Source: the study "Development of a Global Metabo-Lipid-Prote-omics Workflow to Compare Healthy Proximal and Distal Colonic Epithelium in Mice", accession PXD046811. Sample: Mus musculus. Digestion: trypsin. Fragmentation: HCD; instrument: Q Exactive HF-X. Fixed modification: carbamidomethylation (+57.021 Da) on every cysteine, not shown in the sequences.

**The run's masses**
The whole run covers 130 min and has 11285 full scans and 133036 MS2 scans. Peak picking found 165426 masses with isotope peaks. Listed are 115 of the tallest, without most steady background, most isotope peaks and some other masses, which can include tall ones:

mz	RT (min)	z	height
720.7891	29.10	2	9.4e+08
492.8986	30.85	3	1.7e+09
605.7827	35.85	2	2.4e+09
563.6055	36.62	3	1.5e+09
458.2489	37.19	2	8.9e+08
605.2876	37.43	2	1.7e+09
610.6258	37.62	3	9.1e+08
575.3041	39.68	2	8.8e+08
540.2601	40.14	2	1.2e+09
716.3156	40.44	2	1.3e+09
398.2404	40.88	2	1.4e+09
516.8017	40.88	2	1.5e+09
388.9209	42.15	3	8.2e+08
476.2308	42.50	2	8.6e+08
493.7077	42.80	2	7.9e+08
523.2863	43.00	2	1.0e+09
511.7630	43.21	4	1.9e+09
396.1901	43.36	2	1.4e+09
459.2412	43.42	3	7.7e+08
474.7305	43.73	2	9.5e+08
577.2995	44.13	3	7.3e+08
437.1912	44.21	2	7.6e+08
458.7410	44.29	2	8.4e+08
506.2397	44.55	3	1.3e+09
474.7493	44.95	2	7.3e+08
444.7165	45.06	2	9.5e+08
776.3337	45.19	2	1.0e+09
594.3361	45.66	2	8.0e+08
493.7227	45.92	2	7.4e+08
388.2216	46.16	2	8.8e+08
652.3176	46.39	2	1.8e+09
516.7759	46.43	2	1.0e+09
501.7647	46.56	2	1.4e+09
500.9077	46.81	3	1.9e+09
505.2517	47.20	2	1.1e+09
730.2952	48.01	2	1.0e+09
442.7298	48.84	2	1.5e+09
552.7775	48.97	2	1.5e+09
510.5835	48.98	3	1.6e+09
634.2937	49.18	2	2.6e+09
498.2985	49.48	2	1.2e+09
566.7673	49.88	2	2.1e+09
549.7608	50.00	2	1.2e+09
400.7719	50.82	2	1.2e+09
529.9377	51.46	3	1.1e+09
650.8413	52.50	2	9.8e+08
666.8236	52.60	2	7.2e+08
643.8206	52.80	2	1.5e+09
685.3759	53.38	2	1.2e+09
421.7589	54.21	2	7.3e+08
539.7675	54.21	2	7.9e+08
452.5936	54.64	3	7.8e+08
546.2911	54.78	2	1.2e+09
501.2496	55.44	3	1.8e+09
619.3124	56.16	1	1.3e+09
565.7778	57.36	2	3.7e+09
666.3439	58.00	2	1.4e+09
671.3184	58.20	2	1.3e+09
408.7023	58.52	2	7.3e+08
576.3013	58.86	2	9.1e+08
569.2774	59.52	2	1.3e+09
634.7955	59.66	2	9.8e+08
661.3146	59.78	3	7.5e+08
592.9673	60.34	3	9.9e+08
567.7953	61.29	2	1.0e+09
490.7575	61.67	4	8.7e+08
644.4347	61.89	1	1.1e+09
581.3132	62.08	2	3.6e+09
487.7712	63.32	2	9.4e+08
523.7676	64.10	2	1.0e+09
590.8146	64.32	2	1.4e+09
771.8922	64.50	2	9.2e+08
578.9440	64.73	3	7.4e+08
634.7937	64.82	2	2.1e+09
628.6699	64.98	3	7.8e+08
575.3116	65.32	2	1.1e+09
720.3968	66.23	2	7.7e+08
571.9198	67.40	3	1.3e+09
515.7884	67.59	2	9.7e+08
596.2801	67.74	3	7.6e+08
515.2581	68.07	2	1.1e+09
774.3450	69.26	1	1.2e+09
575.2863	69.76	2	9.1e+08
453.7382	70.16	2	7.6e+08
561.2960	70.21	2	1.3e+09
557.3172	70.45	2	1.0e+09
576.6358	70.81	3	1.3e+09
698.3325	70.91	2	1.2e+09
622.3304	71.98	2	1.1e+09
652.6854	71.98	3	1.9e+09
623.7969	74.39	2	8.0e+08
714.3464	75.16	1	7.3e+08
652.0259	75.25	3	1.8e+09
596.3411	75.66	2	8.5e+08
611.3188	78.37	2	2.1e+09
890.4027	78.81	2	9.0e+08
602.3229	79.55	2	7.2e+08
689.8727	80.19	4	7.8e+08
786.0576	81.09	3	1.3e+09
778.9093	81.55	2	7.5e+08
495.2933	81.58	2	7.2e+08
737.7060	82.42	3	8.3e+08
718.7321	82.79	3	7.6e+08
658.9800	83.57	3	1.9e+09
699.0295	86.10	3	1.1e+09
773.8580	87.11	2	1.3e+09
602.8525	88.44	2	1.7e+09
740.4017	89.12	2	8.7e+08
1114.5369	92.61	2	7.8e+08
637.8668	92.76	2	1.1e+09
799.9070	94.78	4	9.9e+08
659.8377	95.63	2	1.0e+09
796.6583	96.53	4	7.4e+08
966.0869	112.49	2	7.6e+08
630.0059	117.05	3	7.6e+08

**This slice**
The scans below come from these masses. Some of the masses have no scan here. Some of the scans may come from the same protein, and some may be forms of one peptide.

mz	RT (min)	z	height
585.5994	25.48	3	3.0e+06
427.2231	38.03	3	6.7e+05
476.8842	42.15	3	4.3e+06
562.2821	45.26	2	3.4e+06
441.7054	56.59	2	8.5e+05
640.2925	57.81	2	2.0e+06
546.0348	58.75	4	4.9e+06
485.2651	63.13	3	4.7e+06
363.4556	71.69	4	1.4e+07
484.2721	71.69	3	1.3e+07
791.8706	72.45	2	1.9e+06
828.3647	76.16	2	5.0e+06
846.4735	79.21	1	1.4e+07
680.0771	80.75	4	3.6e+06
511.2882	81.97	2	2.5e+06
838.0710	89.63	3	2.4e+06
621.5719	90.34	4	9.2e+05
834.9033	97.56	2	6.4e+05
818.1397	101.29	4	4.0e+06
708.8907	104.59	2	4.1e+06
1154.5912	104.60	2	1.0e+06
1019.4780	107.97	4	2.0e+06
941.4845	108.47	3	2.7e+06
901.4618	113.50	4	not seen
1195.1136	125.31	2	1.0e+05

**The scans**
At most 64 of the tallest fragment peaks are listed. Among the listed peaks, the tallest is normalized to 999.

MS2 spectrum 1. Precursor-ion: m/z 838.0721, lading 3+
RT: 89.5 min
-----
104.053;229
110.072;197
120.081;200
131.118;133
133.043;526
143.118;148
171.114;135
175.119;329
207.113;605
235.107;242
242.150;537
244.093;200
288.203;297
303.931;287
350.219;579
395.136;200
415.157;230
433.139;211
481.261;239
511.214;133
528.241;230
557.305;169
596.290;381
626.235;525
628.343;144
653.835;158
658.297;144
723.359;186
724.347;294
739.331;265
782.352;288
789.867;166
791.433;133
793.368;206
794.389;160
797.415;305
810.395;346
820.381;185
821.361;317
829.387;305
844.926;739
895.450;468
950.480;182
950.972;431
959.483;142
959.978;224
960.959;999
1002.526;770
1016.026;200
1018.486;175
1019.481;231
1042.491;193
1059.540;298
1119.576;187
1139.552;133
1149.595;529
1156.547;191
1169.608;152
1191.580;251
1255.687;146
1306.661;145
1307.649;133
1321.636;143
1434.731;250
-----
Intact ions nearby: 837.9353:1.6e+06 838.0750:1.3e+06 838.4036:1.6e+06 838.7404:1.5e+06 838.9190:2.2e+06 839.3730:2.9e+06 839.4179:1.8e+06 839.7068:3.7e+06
Proposed sequence: SFCSLQTPEGVHCLVGSTLTYR
Confidence: 0.90
Fragment ions: y15(2+) at 844.93; a2 at 207.11; imm(C(cam)) at 133.04; y16(2+) at 895.45; y17-17(2+) at 950.97; y1 at 175.12; y7 at 797.42; y19(2+) at 1059.54; b2 at 235.11; y17(2+) iso1 at 959.98; b3 at 395.14; imm(F) at 120.08; y18(2+) at 1016.03; imm(H) at 110.07; y6-17 at 723.36; y17-18(2+) at 950.48; y11(2+) at 653.84; y10 at 1169.61; y11 at 1306.66; y17(2+) at 959.48; y20(2+) at 1139.55

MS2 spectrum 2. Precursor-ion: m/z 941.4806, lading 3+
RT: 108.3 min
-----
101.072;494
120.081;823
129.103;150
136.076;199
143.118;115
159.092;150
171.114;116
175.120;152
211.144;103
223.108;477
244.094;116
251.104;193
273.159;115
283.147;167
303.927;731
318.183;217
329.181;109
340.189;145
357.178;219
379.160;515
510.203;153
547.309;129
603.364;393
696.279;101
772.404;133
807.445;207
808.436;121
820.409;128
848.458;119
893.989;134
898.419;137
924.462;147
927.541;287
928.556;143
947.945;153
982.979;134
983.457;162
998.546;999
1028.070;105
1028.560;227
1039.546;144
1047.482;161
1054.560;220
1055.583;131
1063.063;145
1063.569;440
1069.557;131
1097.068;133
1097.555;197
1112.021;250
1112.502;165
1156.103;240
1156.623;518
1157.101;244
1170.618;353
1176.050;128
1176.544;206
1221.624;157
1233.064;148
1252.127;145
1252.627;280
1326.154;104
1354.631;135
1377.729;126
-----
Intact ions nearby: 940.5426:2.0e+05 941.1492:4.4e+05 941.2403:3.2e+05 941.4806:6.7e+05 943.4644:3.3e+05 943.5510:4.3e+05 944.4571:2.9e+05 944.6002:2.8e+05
Proposed sequence: SYQMWEPLELTSGKDQPQVPAIFR picked at isotope +2
Confidence: 0.90
Fragment ions: y18(2+) at 998.55; imm(F) at 120.08; b3 at 379.16; imm(Q) at 101.07; a2 at 223.11; y19(2+) iso1 at 1063.57; y5 at 603.36; y10 at 1170.62; y8 at 927.54; y20(2+) at 1156.10; y19-17(2+) at 1054.56; imm(Y) at 136.08; b2 at 251.10; y21(2+) at 1221.62; b4 at 510.20; y1 at 175.12; imm(W) at 159.09; y19(2+) at 1063.06; y14(2+) at 772.40; y9 at 1055.58; DQ internal at 244.09; PL internal at 211.14; b5 at 696.28

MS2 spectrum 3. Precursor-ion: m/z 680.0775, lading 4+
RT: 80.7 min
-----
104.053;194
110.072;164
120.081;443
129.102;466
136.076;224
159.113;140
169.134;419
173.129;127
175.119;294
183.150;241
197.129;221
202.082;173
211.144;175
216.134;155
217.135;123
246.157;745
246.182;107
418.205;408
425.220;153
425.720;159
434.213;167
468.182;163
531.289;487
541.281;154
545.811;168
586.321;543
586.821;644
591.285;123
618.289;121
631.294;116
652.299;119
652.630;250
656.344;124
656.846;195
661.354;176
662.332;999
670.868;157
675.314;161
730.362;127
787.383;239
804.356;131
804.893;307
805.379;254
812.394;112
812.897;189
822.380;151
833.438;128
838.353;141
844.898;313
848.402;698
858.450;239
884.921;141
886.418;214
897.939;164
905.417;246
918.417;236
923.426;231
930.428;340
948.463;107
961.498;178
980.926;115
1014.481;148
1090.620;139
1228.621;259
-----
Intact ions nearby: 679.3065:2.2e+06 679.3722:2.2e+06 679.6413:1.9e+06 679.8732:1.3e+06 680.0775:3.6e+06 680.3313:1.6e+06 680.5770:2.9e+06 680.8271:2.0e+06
Proposed sequence: SKMEAAGFTVSGADHPICPVMLGDAR
Confidence: 0.99
Fragment ions: y6 at 662.33; y2 at 246.16; y16(2+) at 848.40; y5 at 531.29; imm(F) at 120.08; PV-28 internal at 169.13; y4 at 418.21; b18(2+) at 930.43; y15(2+) at 804.89; y1 at 175.12; y11 at 1228.62; b9-18 at 905.42; PI-28 internal at 183.15; y8 at 858.45; b9 at 923.43; PV internal at 197.13; imm(M) at 104.05; PI internal at 211.14; y17(2+) at 897.94; imm(H) at 110.07; b7 at 675.31; b2 at 216.13; b8 at 822.38; b6 at 618.29; y18(2+) at 948.46

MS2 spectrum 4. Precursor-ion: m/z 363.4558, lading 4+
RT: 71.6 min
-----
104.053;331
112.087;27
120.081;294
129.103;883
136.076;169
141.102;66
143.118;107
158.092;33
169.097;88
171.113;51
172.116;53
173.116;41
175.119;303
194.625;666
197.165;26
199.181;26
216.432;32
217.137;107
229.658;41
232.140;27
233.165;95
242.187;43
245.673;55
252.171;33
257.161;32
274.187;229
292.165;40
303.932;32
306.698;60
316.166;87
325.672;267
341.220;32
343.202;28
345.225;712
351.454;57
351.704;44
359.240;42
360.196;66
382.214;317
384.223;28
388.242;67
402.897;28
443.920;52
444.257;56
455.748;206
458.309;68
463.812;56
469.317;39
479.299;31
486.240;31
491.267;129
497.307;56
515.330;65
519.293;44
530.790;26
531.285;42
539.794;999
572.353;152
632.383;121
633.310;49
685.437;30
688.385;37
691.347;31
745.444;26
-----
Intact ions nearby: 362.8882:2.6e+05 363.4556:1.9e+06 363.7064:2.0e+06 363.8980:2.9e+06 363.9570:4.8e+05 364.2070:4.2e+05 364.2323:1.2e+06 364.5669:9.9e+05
Proposed sequence: MLKPAFIFDGRR
Confidence: 0.99
Fragment ions: y9(2+) at 539.79; y3(2+) at 194.63; imm(M) at 104.05; y6(2+) at 382.21; y1 at 175.12; imm(F) at 120.08; y5(2+) at 325.67; y7(2+) at 455.75; y8(2+) at 491.27; a2 at 217.14; PA internal at 169.10; PAF internal at 316.17; y3 at 388.24; PA-28 internal at 141.10; y9(3+) at 360.20; y5-17 at 633.31; LK internal at 242.19; y9-17(2+) at 531.29; b6 at 688.39; y1-17 at 158.09; PAFIFD internal at 691.35; y4-17 at 486.24; y10(3+) at 402.90; imm(R-17) at 112.09; y9-18(2+) at 530.79
Probably co-isolated: YKLLGGLAVR, 3+, precursor 363.90. Ions: y2 at 274.19; b2 at 292.17; y3 at 345.23; y4 at 458.31; y5 at 515.33; y6 at 572.35; y7 at 685.44

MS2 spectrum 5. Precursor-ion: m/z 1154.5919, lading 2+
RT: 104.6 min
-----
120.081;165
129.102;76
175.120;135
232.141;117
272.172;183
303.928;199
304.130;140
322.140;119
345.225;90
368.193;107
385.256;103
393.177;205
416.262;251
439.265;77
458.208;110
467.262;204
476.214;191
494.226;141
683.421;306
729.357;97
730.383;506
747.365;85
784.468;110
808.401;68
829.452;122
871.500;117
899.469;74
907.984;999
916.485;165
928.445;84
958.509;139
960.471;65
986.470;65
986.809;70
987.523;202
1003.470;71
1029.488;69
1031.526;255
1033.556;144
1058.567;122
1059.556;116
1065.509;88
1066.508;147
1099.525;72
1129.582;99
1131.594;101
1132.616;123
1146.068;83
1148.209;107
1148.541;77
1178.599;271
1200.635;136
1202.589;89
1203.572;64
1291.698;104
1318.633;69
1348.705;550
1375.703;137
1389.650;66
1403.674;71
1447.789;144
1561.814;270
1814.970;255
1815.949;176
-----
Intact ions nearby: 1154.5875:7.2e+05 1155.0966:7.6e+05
Proposed sequence: SSFATPGVNVGLFCSTPAVALGR
Confidence: 0.99
Fragment ions: y18(2+) at 907.98; y13 at 1348.71; y7 at 683.42; y11 at 1178.60; y15 at 1561.81; y10 at 1031.53; y18 at 1814.97; y4 at 416.26; b4 at 393.18; PGVNV internal at 467.26; b5-18 at 476.21; imm(F) at 120.08; b5 at 494.23; b3-18 at 304.13; y19(2+) at 958.51; y1 at 175.12; b3 at 322.14; y2 at 232.14; y9 at 871.50; y8 at 784.47; PGVN internal at 368.19; b8-18 at 729.36; y3 at 345.23; b8 at 747.37; y18-17(2+) at 899.47; b10 at 960.47

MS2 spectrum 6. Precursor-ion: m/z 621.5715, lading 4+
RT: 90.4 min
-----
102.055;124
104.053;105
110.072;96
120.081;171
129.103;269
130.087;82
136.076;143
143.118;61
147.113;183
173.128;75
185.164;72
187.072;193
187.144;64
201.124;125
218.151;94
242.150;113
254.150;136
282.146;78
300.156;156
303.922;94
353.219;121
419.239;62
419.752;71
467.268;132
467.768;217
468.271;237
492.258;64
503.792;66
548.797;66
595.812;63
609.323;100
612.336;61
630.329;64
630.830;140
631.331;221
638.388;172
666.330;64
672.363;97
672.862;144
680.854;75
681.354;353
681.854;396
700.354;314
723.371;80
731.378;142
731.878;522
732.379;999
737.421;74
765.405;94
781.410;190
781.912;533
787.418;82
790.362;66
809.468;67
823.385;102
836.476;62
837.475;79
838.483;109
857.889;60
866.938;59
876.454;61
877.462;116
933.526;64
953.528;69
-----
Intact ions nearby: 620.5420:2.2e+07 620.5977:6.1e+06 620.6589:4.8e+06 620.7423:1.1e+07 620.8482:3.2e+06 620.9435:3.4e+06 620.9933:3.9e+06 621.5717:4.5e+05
Proposed sequence: GRGELVSHFLTSDMDSLSYLKK
Confidence: 0.90
Fragment ions: b13(2+) at 700.35; y1-18 at 129.10; y8-18(2+) at 468.27; y1 at 147.11; y5 at 638.39; imm(F) at 120.08; GEL internal at 300.16; imm(Y) at 136.08; imm(E) at 102.06; imm(M) at 104.05; b15(2+) at 823.39; imm(H) at 110.07; y1-17 at 130.09; GEL-18 internal at 282.15; y7(2+) at 419.75; y8 at 953.53; b10(2+) at 548.80; b9(2+) at 492.26; b6 at 612.34; b16-18(2+) at 857.89

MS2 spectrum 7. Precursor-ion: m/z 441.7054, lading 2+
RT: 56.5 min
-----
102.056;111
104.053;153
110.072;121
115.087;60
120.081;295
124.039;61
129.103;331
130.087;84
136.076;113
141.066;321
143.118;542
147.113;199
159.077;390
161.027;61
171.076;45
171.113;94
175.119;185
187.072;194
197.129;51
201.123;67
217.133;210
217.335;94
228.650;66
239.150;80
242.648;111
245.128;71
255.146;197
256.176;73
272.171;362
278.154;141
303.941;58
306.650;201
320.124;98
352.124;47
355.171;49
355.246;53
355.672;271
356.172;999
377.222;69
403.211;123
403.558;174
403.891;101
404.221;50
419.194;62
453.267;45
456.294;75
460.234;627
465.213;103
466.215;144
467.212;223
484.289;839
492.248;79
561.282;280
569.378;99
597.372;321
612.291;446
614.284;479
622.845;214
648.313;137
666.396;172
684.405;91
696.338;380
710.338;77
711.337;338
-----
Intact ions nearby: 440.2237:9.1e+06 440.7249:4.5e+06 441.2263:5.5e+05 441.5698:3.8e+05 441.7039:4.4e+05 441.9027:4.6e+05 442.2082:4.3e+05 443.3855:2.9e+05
Proposed sequence: GEGFDVMK
Confidence: 0.99
Fragment ions: a2 at 159.08; y6 at 696.34; y1-18 at 129.10; imm(F) at 120.08; y1 at 147.11; b2 at 187.07; imm(M) at 104.05; y2 at 278.15; imm(E) at 102.06; y1-17 at 130.09; y4 at 492.25; y3 at 377.22

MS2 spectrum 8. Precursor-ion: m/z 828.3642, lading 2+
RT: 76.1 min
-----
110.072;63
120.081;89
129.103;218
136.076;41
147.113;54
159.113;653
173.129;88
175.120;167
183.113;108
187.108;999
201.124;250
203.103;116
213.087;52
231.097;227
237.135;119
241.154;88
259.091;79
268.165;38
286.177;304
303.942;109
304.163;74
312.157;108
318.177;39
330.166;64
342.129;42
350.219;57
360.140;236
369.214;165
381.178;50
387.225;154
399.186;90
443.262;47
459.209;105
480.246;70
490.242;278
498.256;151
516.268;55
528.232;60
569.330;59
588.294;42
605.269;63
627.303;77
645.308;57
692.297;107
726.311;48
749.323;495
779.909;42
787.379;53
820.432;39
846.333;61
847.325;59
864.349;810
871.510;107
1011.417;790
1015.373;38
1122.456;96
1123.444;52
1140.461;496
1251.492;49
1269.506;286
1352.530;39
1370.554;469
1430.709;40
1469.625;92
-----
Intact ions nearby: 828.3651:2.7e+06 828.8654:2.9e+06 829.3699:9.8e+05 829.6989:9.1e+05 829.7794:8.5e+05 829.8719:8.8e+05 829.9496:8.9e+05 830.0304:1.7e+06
Proposed sequence: SVVTEEFN(+0.98)GSDWER
Confidence: 0.99
Fragment ions: b2 at 187.11; y7 at 864.35; y8 at 1011.42; a2 at 159.11; y9 at 1140.46; y6 at 749.32; y11 at 1370.55; b3 at 286.18; y10 at 1269.51; y3 at 490.24; VT internal at 201.12; TEE internal at 360.14; TE internal at 231.10; y1 at 175.12; b4-18 at 369.21; b4 at 387.23; b5-18 at 498.26; TE-28 internal at 203.10; VT-18 internal at 183.11; VTE-18 internal at 312.16; y5 at 692.30; VTEE internal at 459.21; y9-18 at 1122.46; y12 at 1469.63; imm(F) at 120.08; VT-28 internal at 173.13; EE internal at 259.09; b6-18 at 627.30; y2 at 304.16; VTE internal at 330.17; y4 at 605.27; y7-18 at 846.33; y7-17 at 847.33; b6 at 645.31; b5 at 516.27; y9-17 at 1123.44; TE-18 internal at 213.09; y10-18 at 1251.49; y12-18(2+) at 726.31; TEE-18 internal at 342.13; y11-18 at 1352.53; b3-18 at 268.17

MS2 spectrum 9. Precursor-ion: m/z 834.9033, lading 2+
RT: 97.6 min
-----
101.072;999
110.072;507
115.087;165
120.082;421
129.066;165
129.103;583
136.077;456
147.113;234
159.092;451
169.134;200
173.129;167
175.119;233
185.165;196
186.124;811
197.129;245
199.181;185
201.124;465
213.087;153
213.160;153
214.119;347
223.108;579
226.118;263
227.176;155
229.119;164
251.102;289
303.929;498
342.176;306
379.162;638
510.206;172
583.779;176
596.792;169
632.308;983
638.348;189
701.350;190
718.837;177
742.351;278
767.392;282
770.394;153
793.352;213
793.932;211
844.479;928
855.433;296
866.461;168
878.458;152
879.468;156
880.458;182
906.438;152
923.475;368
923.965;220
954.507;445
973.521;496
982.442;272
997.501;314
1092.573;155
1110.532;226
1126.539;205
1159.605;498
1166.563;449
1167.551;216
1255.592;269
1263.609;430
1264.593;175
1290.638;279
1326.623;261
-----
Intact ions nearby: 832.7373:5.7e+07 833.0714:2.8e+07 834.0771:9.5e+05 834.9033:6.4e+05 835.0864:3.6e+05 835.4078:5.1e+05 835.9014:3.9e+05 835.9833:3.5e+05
Proposed sequence: SYQMWEPLELTSGK
Confidence: 0.90
Fragment ions: imm(Q) at 101.07; y8 at 844.48; y2-18 at 186.12; b3 at 379.16; y1-18 at 129.10; a2 at 223.11; y10 at 1159.61; y9 at 973.52; imm(Y) at 136.08; imm(W) at 159.09; b2 at 251.10; y11 at 1290.64; y1 at 147.11; y12-17(2+) at 701.35; b4 at 510.21

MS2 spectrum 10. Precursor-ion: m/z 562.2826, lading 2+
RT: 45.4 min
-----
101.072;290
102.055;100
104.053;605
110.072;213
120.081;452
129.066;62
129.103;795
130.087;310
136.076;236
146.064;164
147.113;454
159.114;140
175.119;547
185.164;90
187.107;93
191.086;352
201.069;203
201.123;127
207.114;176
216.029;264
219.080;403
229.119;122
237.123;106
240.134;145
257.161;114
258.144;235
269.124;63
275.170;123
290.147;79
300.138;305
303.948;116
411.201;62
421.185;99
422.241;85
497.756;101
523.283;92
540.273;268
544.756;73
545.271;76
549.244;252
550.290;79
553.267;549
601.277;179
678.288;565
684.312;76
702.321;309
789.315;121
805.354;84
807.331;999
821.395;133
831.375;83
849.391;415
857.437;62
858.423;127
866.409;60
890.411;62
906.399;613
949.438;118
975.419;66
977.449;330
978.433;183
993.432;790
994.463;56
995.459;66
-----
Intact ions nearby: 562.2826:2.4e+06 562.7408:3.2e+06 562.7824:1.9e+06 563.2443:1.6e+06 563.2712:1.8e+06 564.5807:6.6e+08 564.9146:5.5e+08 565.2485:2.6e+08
Proposed sequence: ERWETFQK
Confidence: 0.99
Fragment ions: y1-18 at 129.10; y1 at 147.11; imm(F) at 120.08; b6 at 849.39; b7 at 977.45; y1-17 at 130.09; b5 at 702.32; imm(Q) at 101.07; y2-17 at 258.14; b4 at 601.28; a6 at 821.40; y2 at 275.17; y2-18 at 257.16; y7(2+) at 497.76; a1 at 102.06; y4 at 523.28; y3 at 422.24; b6-18 at 831.38; b5-18 at 684.31; b2-17 at 269.12
Probably co-isolated: MSVEEQMDR, 2+, precursor 562.74. Ions: y1 at 175.12; b2 at 219.08; y2 at 290.15; y3 at 421.19; y4 at 549.24; y5 at 678.29; y6 at 807.33; y7 at 906.40; y8 at 993.43

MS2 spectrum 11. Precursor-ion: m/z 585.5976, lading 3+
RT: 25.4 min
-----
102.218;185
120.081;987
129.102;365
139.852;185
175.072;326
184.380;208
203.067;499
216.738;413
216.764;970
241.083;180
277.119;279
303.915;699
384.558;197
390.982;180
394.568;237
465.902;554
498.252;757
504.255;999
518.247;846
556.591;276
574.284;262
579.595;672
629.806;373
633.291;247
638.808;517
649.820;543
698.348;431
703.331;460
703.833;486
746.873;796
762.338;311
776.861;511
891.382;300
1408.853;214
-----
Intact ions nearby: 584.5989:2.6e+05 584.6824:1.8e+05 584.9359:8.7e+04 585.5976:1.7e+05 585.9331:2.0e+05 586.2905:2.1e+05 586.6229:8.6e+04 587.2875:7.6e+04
Proposed sequence: SDFEEKKEEEGSANR
Confidence: 0.99
Fragment ions: y5 at 504.26; imm(F) at 120.08; y13(3+) at 518.25; p-18(3+) at 579.60; y11(2+) at 638.81; y13(2+) at 776.86; b2 at 203.07; y12(2+) iso1 at 703.83; y12(2+) at 703.33; y11-18(2+) at 629.81; a2 at 175.07; y7 at 762.34; y8 at 891.38; FE internal at 277.12; y14(3+) at 556.59; y10(2+) at 574.28; y6 at 633.29

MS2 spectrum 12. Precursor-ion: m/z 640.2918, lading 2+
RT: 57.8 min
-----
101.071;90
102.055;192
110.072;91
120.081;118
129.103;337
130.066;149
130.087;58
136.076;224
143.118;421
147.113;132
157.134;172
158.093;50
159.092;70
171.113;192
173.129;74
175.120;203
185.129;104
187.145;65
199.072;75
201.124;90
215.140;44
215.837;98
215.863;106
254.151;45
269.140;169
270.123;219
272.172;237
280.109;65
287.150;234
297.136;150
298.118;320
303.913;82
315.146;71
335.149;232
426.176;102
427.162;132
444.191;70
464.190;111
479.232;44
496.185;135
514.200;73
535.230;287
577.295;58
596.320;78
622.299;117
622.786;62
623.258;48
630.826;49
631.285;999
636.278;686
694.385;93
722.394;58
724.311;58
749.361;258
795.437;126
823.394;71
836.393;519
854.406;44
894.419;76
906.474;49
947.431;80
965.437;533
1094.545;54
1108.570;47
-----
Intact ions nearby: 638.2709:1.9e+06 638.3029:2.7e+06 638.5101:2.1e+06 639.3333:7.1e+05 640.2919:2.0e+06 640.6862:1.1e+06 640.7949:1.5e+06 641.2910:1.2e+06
Proposed sequence: QWESLTAECR
Confidence: 0.99
Fragment ions: p-18(2+) at 631.29; y5 at 636.28; y8 at 965.44; y7 at 836.39; b2-17 at 298.12; y4 at 535.23; y6 at 749.36; a2 at 287.15; y2 at 335.15; y1 at 175.12; imm(E) at 102.06; b2-18 at 297.14; b3-17 at 427.16; y3 at 464.19; b3-18 at 426.18; SL internal at 201.12; a1 at 101.07; y8-18 at 947.43; SL-28 internal at 173.13; b4-17 at 514.20; b2 at 315.15; imm(W) at 159.09; b3 at 444.19; LT-28 internal at 187.15; y1-17 at 158.09; LT internal at 215.14

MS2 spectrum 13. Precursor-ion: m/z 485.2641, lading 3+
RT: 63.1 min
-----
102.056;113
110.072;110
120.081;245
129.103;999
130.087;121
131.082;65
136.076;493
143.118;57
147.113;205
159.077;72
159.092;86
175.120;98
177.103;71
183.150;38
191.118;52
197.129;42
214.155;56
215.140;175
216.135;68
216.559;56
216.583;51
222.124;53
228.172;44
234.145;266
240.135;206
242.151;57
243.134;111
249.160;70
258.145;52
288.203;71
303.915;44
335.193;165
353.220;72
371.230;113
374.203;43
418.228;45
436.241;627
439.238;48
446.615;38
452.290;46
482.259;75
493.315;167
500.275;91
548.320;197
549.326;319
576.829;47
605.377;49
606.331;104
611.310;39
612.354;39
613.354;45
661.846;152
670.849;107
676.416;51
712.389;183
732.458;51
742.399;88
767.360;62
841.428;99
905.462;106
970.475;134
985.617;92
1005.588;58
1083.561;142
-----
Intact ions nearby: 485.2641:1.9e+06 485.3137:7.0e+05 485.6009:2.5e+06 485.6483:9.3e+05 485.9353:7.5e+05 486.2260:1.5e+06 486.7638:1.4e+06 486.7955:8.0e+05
Proposed sequence: IEKLEEYITTSK
Confidence: 0.99
Fragment ions: y1-18 at 129.10; y4 at 436.24; imm(Y) at 136.08; y5 at 549.33; y2 at 234.15; EK-18 internal at 240.14; y1 at 147.11; y6 at 712.39; a2 at 215.14; y3 at 335.19; y11-18(2+) at 661.85; y9 at 1083.56; y8 at 970.48; y1-17 at 130.09; b3 at 371.23; imm(E) at 102.06; b2 at 243.13; y11(2+) at 670.85; b7 at 905.46; y10(2+) at 606.33; y7 at 841.43; EKLE internal at 500.28; b6 at 742.40; y3-18(2+) at 159.09; b3-18 at 353.22; y2-18 at 216.14; EK internal at 258.15; b5 at 613.35; y4-18 at 418.23

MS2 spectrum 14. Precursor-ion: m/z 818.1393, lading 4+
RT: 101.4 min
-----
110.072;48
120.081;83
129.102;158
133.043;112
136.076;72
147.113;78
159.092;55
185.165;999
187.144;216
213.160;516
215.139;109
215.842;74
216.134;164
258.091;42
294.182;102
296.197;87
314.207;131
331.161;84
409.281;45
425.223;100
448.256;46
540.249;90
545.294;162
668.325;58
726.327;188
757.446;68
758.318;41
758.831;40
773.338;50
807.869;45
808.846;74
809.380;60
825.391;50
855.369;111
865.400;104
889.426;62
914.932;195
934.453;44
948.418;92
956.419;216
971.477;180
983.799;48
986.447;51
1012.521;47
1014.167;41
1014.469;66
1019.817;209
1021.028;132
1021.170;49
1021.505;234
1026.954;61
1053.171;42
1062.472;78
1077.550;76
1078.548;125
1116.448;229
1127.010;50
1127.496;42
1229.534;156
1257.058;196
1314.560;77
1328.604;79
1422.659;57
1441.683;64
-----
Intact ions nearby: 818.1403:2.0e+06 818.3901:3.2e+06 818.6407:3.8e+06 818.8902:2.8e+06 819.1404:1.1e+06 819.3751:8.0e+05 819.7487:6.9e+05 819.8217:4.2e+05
Proposed sequence: LVTISKDPYEACDGAHALVICTEWDMFK
Confidence: 0.99
Fragment ions: a2 at 185.17; b2 at 213.16; y8 at 1116.45; y7 at 956.42; TI-28 internal at 187.14; y21(2+) at 1257.06; b17(2+) at 914.93; y5 at 726.33; b18(2+) at 971.48; SK internal at 216.13; y1-18 at 129.10; y9 at 1229.53; b3 at 314.21; imm(C(cam)) at 133.04; y6 at 855.37; TI internal at 215.14; y2 at 294.18; y3 at 425.22; y24(3+) at 948.42; y4 at 540.25; b3-18 at 296.20; SKD internal at 331.16; imm(F) at 120.08; y10 at 1328.60; y1 at 147.11; y18(2+) at 1062.47; y22(2+) at 1314.56; b20(2+) at 1077.55; imm(Y) at 136.08; b7 at 757.45; y11 at 1441.68; y15(2+) at 889.43; y17(2+) at 1026.95; imm(W) at 159.09; y13(2+) at 825.39; imm(H) at 110.07; b4-18 at 409.28

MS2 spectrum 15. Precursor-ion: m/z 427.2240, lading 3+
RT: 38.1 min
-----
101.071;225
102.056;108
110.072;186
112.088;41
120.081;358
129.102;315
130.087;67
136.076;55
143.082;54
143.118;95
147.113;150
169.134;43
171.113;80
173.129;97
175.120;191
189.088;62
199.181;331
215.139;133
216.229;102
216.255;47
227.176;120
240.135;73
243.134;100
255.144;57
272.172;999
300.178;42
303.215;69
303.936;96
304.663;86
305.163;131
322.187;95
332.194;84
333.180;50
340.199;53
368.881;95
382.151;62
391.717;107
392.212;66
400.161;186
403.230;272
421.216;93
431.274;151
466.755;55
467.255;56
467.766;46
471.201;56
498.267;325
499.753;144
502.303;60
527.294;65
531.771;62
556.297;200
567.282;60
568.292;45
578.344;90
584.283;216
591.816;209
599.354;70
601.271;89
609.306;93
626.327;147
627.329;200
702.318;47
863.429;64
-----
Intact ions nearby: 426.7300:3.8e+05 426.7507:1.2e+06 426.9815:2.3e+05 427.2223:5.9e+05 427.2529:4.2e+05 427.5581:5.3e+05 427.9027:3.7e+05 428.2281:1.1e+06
Against scan 10, the neutral mass is about 156.10 Da heavier. Recurring here: scan 10's b4 and b5. Moved by the same mass: scan 10's y1 to 303.22 (y2 here), y2 to 431.27 (y3 here), y3 to 578.34 (y4 here).
Proposed sequence: ERWETFQKR
Confidence: 0.99
Fragment ions: imm(F) at 120.08; imm(Q) at 101.07; y1 at 175.12; y3 at 431.27; a1 at 102.06; p-18(3+) at 421.22; y4 at 578.34; b4 at 601.27; y2 at 303.22; y5(2+) at 340.20; b5 at 702.32; imm(R-17) at 112.09

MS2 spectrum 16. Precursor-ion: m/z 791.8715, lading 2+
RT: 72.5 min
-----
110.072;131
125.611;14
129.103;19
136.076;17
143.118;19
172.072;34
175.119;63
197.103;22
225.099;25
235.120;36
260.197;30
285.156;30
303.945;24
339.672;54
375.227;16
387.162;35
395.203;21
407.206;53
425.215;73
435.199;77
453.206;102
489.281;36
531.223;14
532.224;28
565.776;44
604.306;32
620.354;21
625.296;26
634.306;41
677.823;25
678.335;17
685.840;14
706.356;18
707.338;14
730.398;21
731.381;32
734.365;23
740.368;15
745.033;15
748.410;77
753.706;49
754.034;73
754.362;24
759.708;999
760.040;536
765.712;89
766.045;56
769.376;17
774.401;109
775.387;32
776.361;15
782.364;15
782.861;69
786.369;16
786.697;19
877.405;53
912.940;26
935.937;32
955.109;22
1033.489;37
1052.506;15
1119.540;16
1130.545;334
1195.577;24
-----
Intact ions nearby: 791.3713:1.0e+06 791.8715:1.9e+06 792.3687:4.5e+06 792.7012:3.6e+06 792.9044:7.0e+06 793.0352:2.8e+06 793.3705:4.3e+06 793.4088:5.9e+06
Proposed sequence: DLSHPGVSADDQVSR
Confidence: 0.90
Fragment ions: y11 at 1130.55; imm(H) at 110.07; b4 at 453.21; b4-18 at 435.20; a4 at 425.22; y1 at 175.12; y8 at 877.41; y11(2+) at 565.78; y12(2+) at 634.31; y10 at 1033.49; y4 at 489.28; y5 at 604.31; y12-18(2+) at 625.30; y13(2+) at 677.82; y14(2+) at 734.37; b7 at 706.36

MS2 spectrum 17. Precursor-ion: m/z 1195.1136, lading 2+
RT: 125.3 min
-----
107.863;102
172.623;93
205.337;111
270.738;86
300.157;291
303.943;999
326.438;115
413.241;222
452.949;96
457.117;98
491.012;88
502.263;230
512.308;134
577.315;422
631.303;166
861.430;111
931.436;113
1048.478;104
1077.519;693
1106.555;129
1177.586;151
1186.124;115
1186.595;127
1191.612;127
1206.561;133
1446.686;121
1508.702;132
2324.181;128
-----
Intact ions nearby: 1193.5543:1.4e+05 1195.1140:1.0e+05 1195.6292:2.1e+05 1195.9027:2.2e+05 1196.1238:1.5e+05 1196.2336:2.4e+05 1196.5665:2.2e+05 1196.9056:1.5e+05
Proposed sequence: DIALVQQLFEALCKEEPETR
Confidence: 0.90
Fragment ions: b3 at 300.16; y4 at 502.26; b4 at 413.24; y5 at 631.30; b5 at 512.31; y12 at 1508.70; p-17(2+) at 1186.60; p-18(2+) at 1186.12; y8 at 1048.48

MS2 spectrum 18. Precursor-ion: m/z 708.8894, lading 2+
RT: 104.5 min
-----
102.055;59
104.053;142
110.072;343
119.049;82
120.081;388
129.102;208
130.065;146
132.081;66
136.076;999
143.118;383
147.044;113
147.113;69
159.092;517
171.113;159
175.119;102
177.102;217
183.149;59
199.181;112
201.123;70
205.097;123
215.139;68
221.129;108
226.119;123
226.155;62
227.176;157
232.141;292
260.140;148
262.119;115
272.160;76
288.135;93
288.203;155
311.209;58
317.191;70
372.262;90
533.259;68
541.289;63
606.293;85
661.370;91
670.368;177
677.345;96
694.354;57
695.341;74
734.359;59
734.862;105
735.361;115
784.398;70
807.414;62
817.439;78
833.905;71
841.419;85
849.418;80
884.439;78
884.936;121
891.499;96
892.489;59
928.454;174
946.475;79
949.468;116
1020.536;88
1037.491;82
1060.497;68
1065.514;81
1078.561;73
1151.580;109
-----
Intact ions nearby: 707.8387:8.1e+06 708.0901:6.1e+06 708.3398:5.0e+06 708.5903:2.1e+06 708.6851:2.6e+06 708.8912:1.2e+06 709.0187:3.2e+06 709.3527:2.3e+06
Proposed sequence: LLLQGLMDSVEAK
Confidence: 0.50
Fragment ions: y1-18 at 129.10; b2 at 227.18; imm(M) at 104.05; y9 at 949.47; a2 at 199.18; y2-17 at 201.12; y1 at 147.11; y10-17 at 1060.50; imm(E) at 102.06

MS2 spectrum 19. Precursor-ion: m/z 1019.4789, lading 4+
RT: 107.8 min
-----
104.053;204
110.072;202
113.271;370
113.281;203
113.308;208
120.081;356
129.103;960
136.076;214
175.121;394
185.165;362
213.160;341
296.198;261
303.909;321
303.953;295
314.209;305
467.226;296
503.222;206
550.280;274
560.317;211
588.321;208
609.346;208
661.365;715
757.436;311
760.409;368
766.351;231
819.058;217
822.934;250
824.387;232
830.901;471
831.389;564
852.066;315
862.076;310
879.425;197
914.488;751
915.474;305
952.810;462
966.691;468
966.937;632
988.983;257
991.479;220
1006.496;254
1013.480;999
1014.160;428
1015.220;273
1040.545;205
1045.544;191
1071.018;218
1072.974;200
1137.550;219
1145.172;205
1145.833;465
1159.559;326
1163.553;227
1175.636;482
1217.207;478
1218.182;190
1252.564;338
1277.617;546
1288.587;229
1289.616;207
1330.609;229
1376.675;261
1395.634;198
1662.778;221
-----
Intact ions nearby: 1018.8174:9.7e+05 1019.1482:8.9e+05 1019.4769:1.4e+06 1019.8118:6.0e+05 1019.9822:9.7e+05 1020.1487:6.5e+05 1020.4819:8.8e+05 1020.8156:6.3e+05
Relative to scan 14, this peptide measures about 805.36 Da heavier. Recurring here: scan 14's b2, b3 and b7.
Proposed sequence: LVTISKDPYEACDGAHALVICTEWDMFKELDYER
Confidence: 0.90
Fragment ions: y1 at 175.12; a2 at 185.17; imm(F) at 120.08; b2 at 213.16; y18(2+) at 1159.56; b7 at 757.44; b3 at 314.21; y3 at 467.23; y8(2+) at 550.28; p-17(4+) at 1015.22; b3-18 at 296.20; y6 at 824.39; y11(2+) at 766.35; y19(3+) at 819.06; imm(Y) at 136.08; y28(3+) at 1145.17; imm(M) at 104.05; imm(H) at 110.07; b16(2+) at 879.43

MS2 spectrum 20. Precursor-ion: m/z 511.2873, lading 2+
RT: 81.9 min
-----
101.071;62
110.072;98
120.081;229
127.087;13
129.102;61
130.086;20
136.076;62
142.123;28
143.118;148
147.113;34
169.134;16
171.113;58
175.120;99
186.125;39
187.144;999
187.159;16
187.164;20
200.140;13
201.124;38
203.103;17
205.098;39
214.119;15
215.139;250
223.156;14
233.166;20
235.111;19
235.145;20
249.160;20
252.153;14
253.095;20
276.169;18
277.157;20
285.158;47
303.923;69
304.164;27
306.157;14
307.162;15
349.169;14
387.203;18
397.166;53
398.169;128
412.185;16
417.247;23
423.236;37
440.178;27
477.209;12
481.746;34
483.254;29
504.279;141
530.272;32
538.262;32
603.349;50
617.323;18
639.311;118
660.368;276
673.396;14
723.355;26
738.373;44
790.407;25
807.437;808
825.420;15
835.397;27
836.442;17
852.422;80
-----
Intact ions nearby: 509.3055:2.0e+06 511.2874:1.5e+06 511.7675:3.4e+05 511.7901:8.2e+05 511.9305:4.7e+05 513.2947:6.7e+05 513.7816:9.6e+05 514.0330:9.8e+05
Proposed sequence: TIFGVSLER
Confidence: 0.99
Fragment ions: a2 at 187.14; y7 at 807.44; y6 at 660.37; b2 at 215.14; imm(F) at 120.08; y4 at 504.28; y1 at 175.12; y5 at 603.35; FG internal at 205.10; SL internal at 201.12; y2 at 304.16; y7-17 at 790.41; y3 at 417.25

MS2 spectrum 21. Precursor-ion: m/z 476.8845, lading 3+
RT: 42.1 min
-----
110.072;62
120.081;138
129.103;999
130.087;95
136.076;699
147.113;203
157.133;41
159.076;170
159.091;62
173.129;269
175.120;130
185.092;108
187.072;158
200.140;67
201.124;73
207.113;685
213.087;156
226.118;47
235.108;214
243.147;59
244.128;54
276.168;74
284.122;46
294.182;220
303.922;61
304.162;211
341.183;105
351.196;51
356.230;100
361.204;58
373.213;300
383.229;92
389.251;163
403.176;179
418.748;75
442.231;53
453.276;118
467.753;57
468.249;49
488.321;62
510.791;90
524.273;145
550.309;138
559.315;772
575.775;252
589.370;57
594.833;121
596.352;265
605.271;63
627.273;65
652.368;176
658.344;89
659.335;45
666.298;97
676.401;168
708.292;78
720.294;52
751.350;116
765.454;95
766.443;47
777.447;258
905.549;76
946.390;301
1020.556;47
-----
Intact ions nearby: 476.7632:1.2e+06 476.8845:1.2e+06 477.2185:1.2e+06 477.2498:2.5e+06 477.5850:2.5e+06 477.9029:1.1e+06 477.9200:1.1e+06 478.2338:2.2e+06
Proposed sequence: PDAAKPEDWDER
Confidence: 0.90
Fragment ions: y7 at 946.39; y2 at 304.16; b2 at 213.09; y1 at 175.12; a2 at 185.09; y11(2+) at 666.30; y4 at 605.27; imm(W) at 159.09; y5 at 720.29; b3 at 284.12

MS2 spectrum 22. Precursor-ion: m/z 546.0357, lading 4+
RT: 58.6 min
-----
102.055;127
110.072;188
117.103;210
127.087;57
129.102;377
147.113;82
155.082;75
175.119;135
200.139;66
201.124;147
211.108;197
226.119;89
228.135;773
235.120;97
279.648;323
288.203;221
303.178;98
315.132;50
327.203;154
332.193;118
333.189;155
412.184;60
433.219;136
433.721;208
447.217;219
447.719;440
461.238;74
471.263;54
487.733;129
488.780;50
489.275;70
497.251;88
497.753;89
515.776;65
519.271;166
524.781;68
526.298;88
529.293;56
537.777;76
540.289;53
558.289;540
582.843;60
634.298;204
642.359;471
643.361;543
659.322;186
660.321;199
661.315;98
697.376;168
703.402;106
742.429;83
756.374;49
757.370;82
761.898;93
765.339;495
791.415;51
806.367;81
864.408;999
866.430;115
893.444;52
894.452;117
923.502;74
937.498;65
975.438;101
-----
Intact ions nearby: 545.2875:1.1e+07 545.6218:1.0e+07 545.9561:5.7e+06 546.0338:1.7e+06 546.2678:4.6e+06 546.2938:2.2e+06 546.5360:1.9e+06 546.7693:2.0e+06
Proposed sequence: DLKNPDRVLIGGDETPEGQK
Confidence: 0.90
Fragment ions: y5 at 558.29; y1-18 at 129.10; y5(2+) at 279.65; b2-18 at 211.11; b13(2+) at 697.38; a2 at 201.12; imm(E) at 102.06; y3 at 332.19; b14(2+) at 761.90; b9(2+) at 526.30; y1 at 147.11; y4 at 461.24; b10(2+) at 582.84

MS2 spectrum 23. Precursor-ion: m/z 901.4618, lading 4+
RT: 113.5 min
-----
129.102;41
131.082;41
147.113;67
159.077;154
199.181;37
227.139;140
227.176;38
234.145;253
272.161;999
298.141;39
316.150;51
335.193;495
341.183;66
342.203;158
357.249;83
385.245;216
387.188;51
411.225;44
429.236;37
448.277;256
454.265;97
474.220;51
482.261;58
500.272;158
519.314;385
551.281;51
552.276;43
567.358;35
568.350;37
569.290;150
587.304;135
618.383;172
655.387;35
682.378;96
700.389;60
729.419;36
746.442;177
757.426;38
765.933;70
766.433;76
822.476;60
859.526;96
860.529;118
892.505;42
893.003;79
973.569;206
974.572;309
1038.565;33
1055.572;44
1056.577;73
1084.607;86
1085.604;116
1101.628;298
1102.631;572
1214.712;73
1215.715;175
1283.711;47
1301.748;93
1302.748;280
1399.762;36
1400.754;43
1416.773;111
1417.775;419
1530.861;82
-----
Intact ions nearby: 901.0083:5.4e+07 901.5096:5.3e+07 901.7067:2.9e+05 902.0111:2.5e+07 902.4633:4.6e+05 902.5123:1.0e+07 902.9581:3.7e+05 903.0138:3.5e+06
Proposed sequence: no confident match
Seems to contain ions of: SALLDSIQNLQVALTSK, 2+, precursor 901.01. Ions: y1 at 147.11; b2 at 159.08; y2 at 234.15; b3 at 272.16; y3 at 335.19; b4 at 385.25; y4 at 448.28; b5 at 500.27; y5 at 519.31; b6 at 587.30; y6 at 618.38; b7 at 700.39; y7 at 746.44; y8 at 859.53; y9 at 973.57; b10 at 1055.57; y10 at 1101.63; y11 at 1214.71; y12 at 1301.75; y13 at 1416.77

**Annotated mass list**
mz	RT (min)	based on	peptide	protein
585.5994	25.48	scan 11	SDFEEKKEEEGSANR	Chga
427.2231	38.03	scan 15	ERWETFQKR	Cenpv
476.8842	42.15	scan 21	PDAAKPEDWDER	Calr
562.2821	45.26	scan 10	ERWETFQK	Cenpv
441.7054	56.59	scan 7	GEGFDVMK	Drg2
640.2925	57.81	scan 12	QWESLTAECR	Ecpas
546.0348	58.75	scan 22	DLKNPDRVLIGGDETPEGQK	Ugdh
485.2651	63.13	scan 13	IEKLEEYITTSK	Smc1a
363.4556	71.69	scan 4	MLKPAFIFDGRR	Ugdh
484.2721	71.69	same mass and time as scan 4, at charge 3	MLKPAFIFDGRR	Ugdh
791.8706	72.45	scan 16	DLSHPGVSADDQVSR	Ugdh
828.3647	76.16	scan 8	SVVTEEFN(+0.98)GSDWER	Cenpv
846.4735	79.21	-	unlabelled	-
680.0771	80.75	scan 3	SKMEAAGFTVSGADHPICPVMLGDAR	Gcat
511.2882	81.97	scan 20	TIFGVSLER	Nat2
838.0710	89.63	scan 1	SFCSLQTPEGVHCLVGSTLTYR	Nat2
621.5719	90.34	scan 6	GRGELVSHFLTSDMDSLSYLKK	Tango2
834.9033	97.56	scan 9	SYQMWEPLELTSGK	Nat2 (or a close relative)
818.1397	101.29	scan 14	LVTISKDPYEACDGAHALVICTEWDMFK	Ugdh
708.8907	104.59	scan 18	LLLQGLMDSVEAK (uncertain)	Ecpas, if the peptide is right
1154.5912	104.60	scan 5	SSFATPGVNVGLFCSTPAVALGR	Echdc3
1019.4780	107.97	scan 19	LVTISKDPYEACDGAHALVICTEWDMFKELDYER	Ugdh
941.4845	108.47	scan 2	SYQMWEPLELTSGKDQPQVPAIFR picked at isotope +2	Nat2
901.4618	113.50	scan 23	unlabelled	-
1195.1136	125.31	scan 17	DIALVQQLFEALCKEEPETR	Ecpas

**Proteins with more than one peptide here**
- Scans 1, 2, 9 and 20: 4 peptides of Arylamine N-acetyltransferase 2 (Nat2, P50295). These scans cover residues 128-151, 221-242 and 269-277 of its 290 residues. 1 of the peptides could also come from a close relative.
- Scans 4, 14, 16, 19 and 22: 5 peptides of UDP-glucose 6-dehydrogenase (Ugdh, O70475). These scans cover residues 171-190, 379-427 and 432-443 of its 493 residues.
- Scans 8, 10 and 15: 3 peptides of Centromere protein V (Cenpv, Q9CXS4). These scans cover residues 93-101 and 225-238 of its 252 residues.
- Scans 12 and 17: 2 peptides of Proteasome adapter and scaffold protein ECM29 (Ecpas, Q6PDI5). These scans cover residues 432-451 and 1798-1807 of its 1840 residues. Scan 18 may belong here too.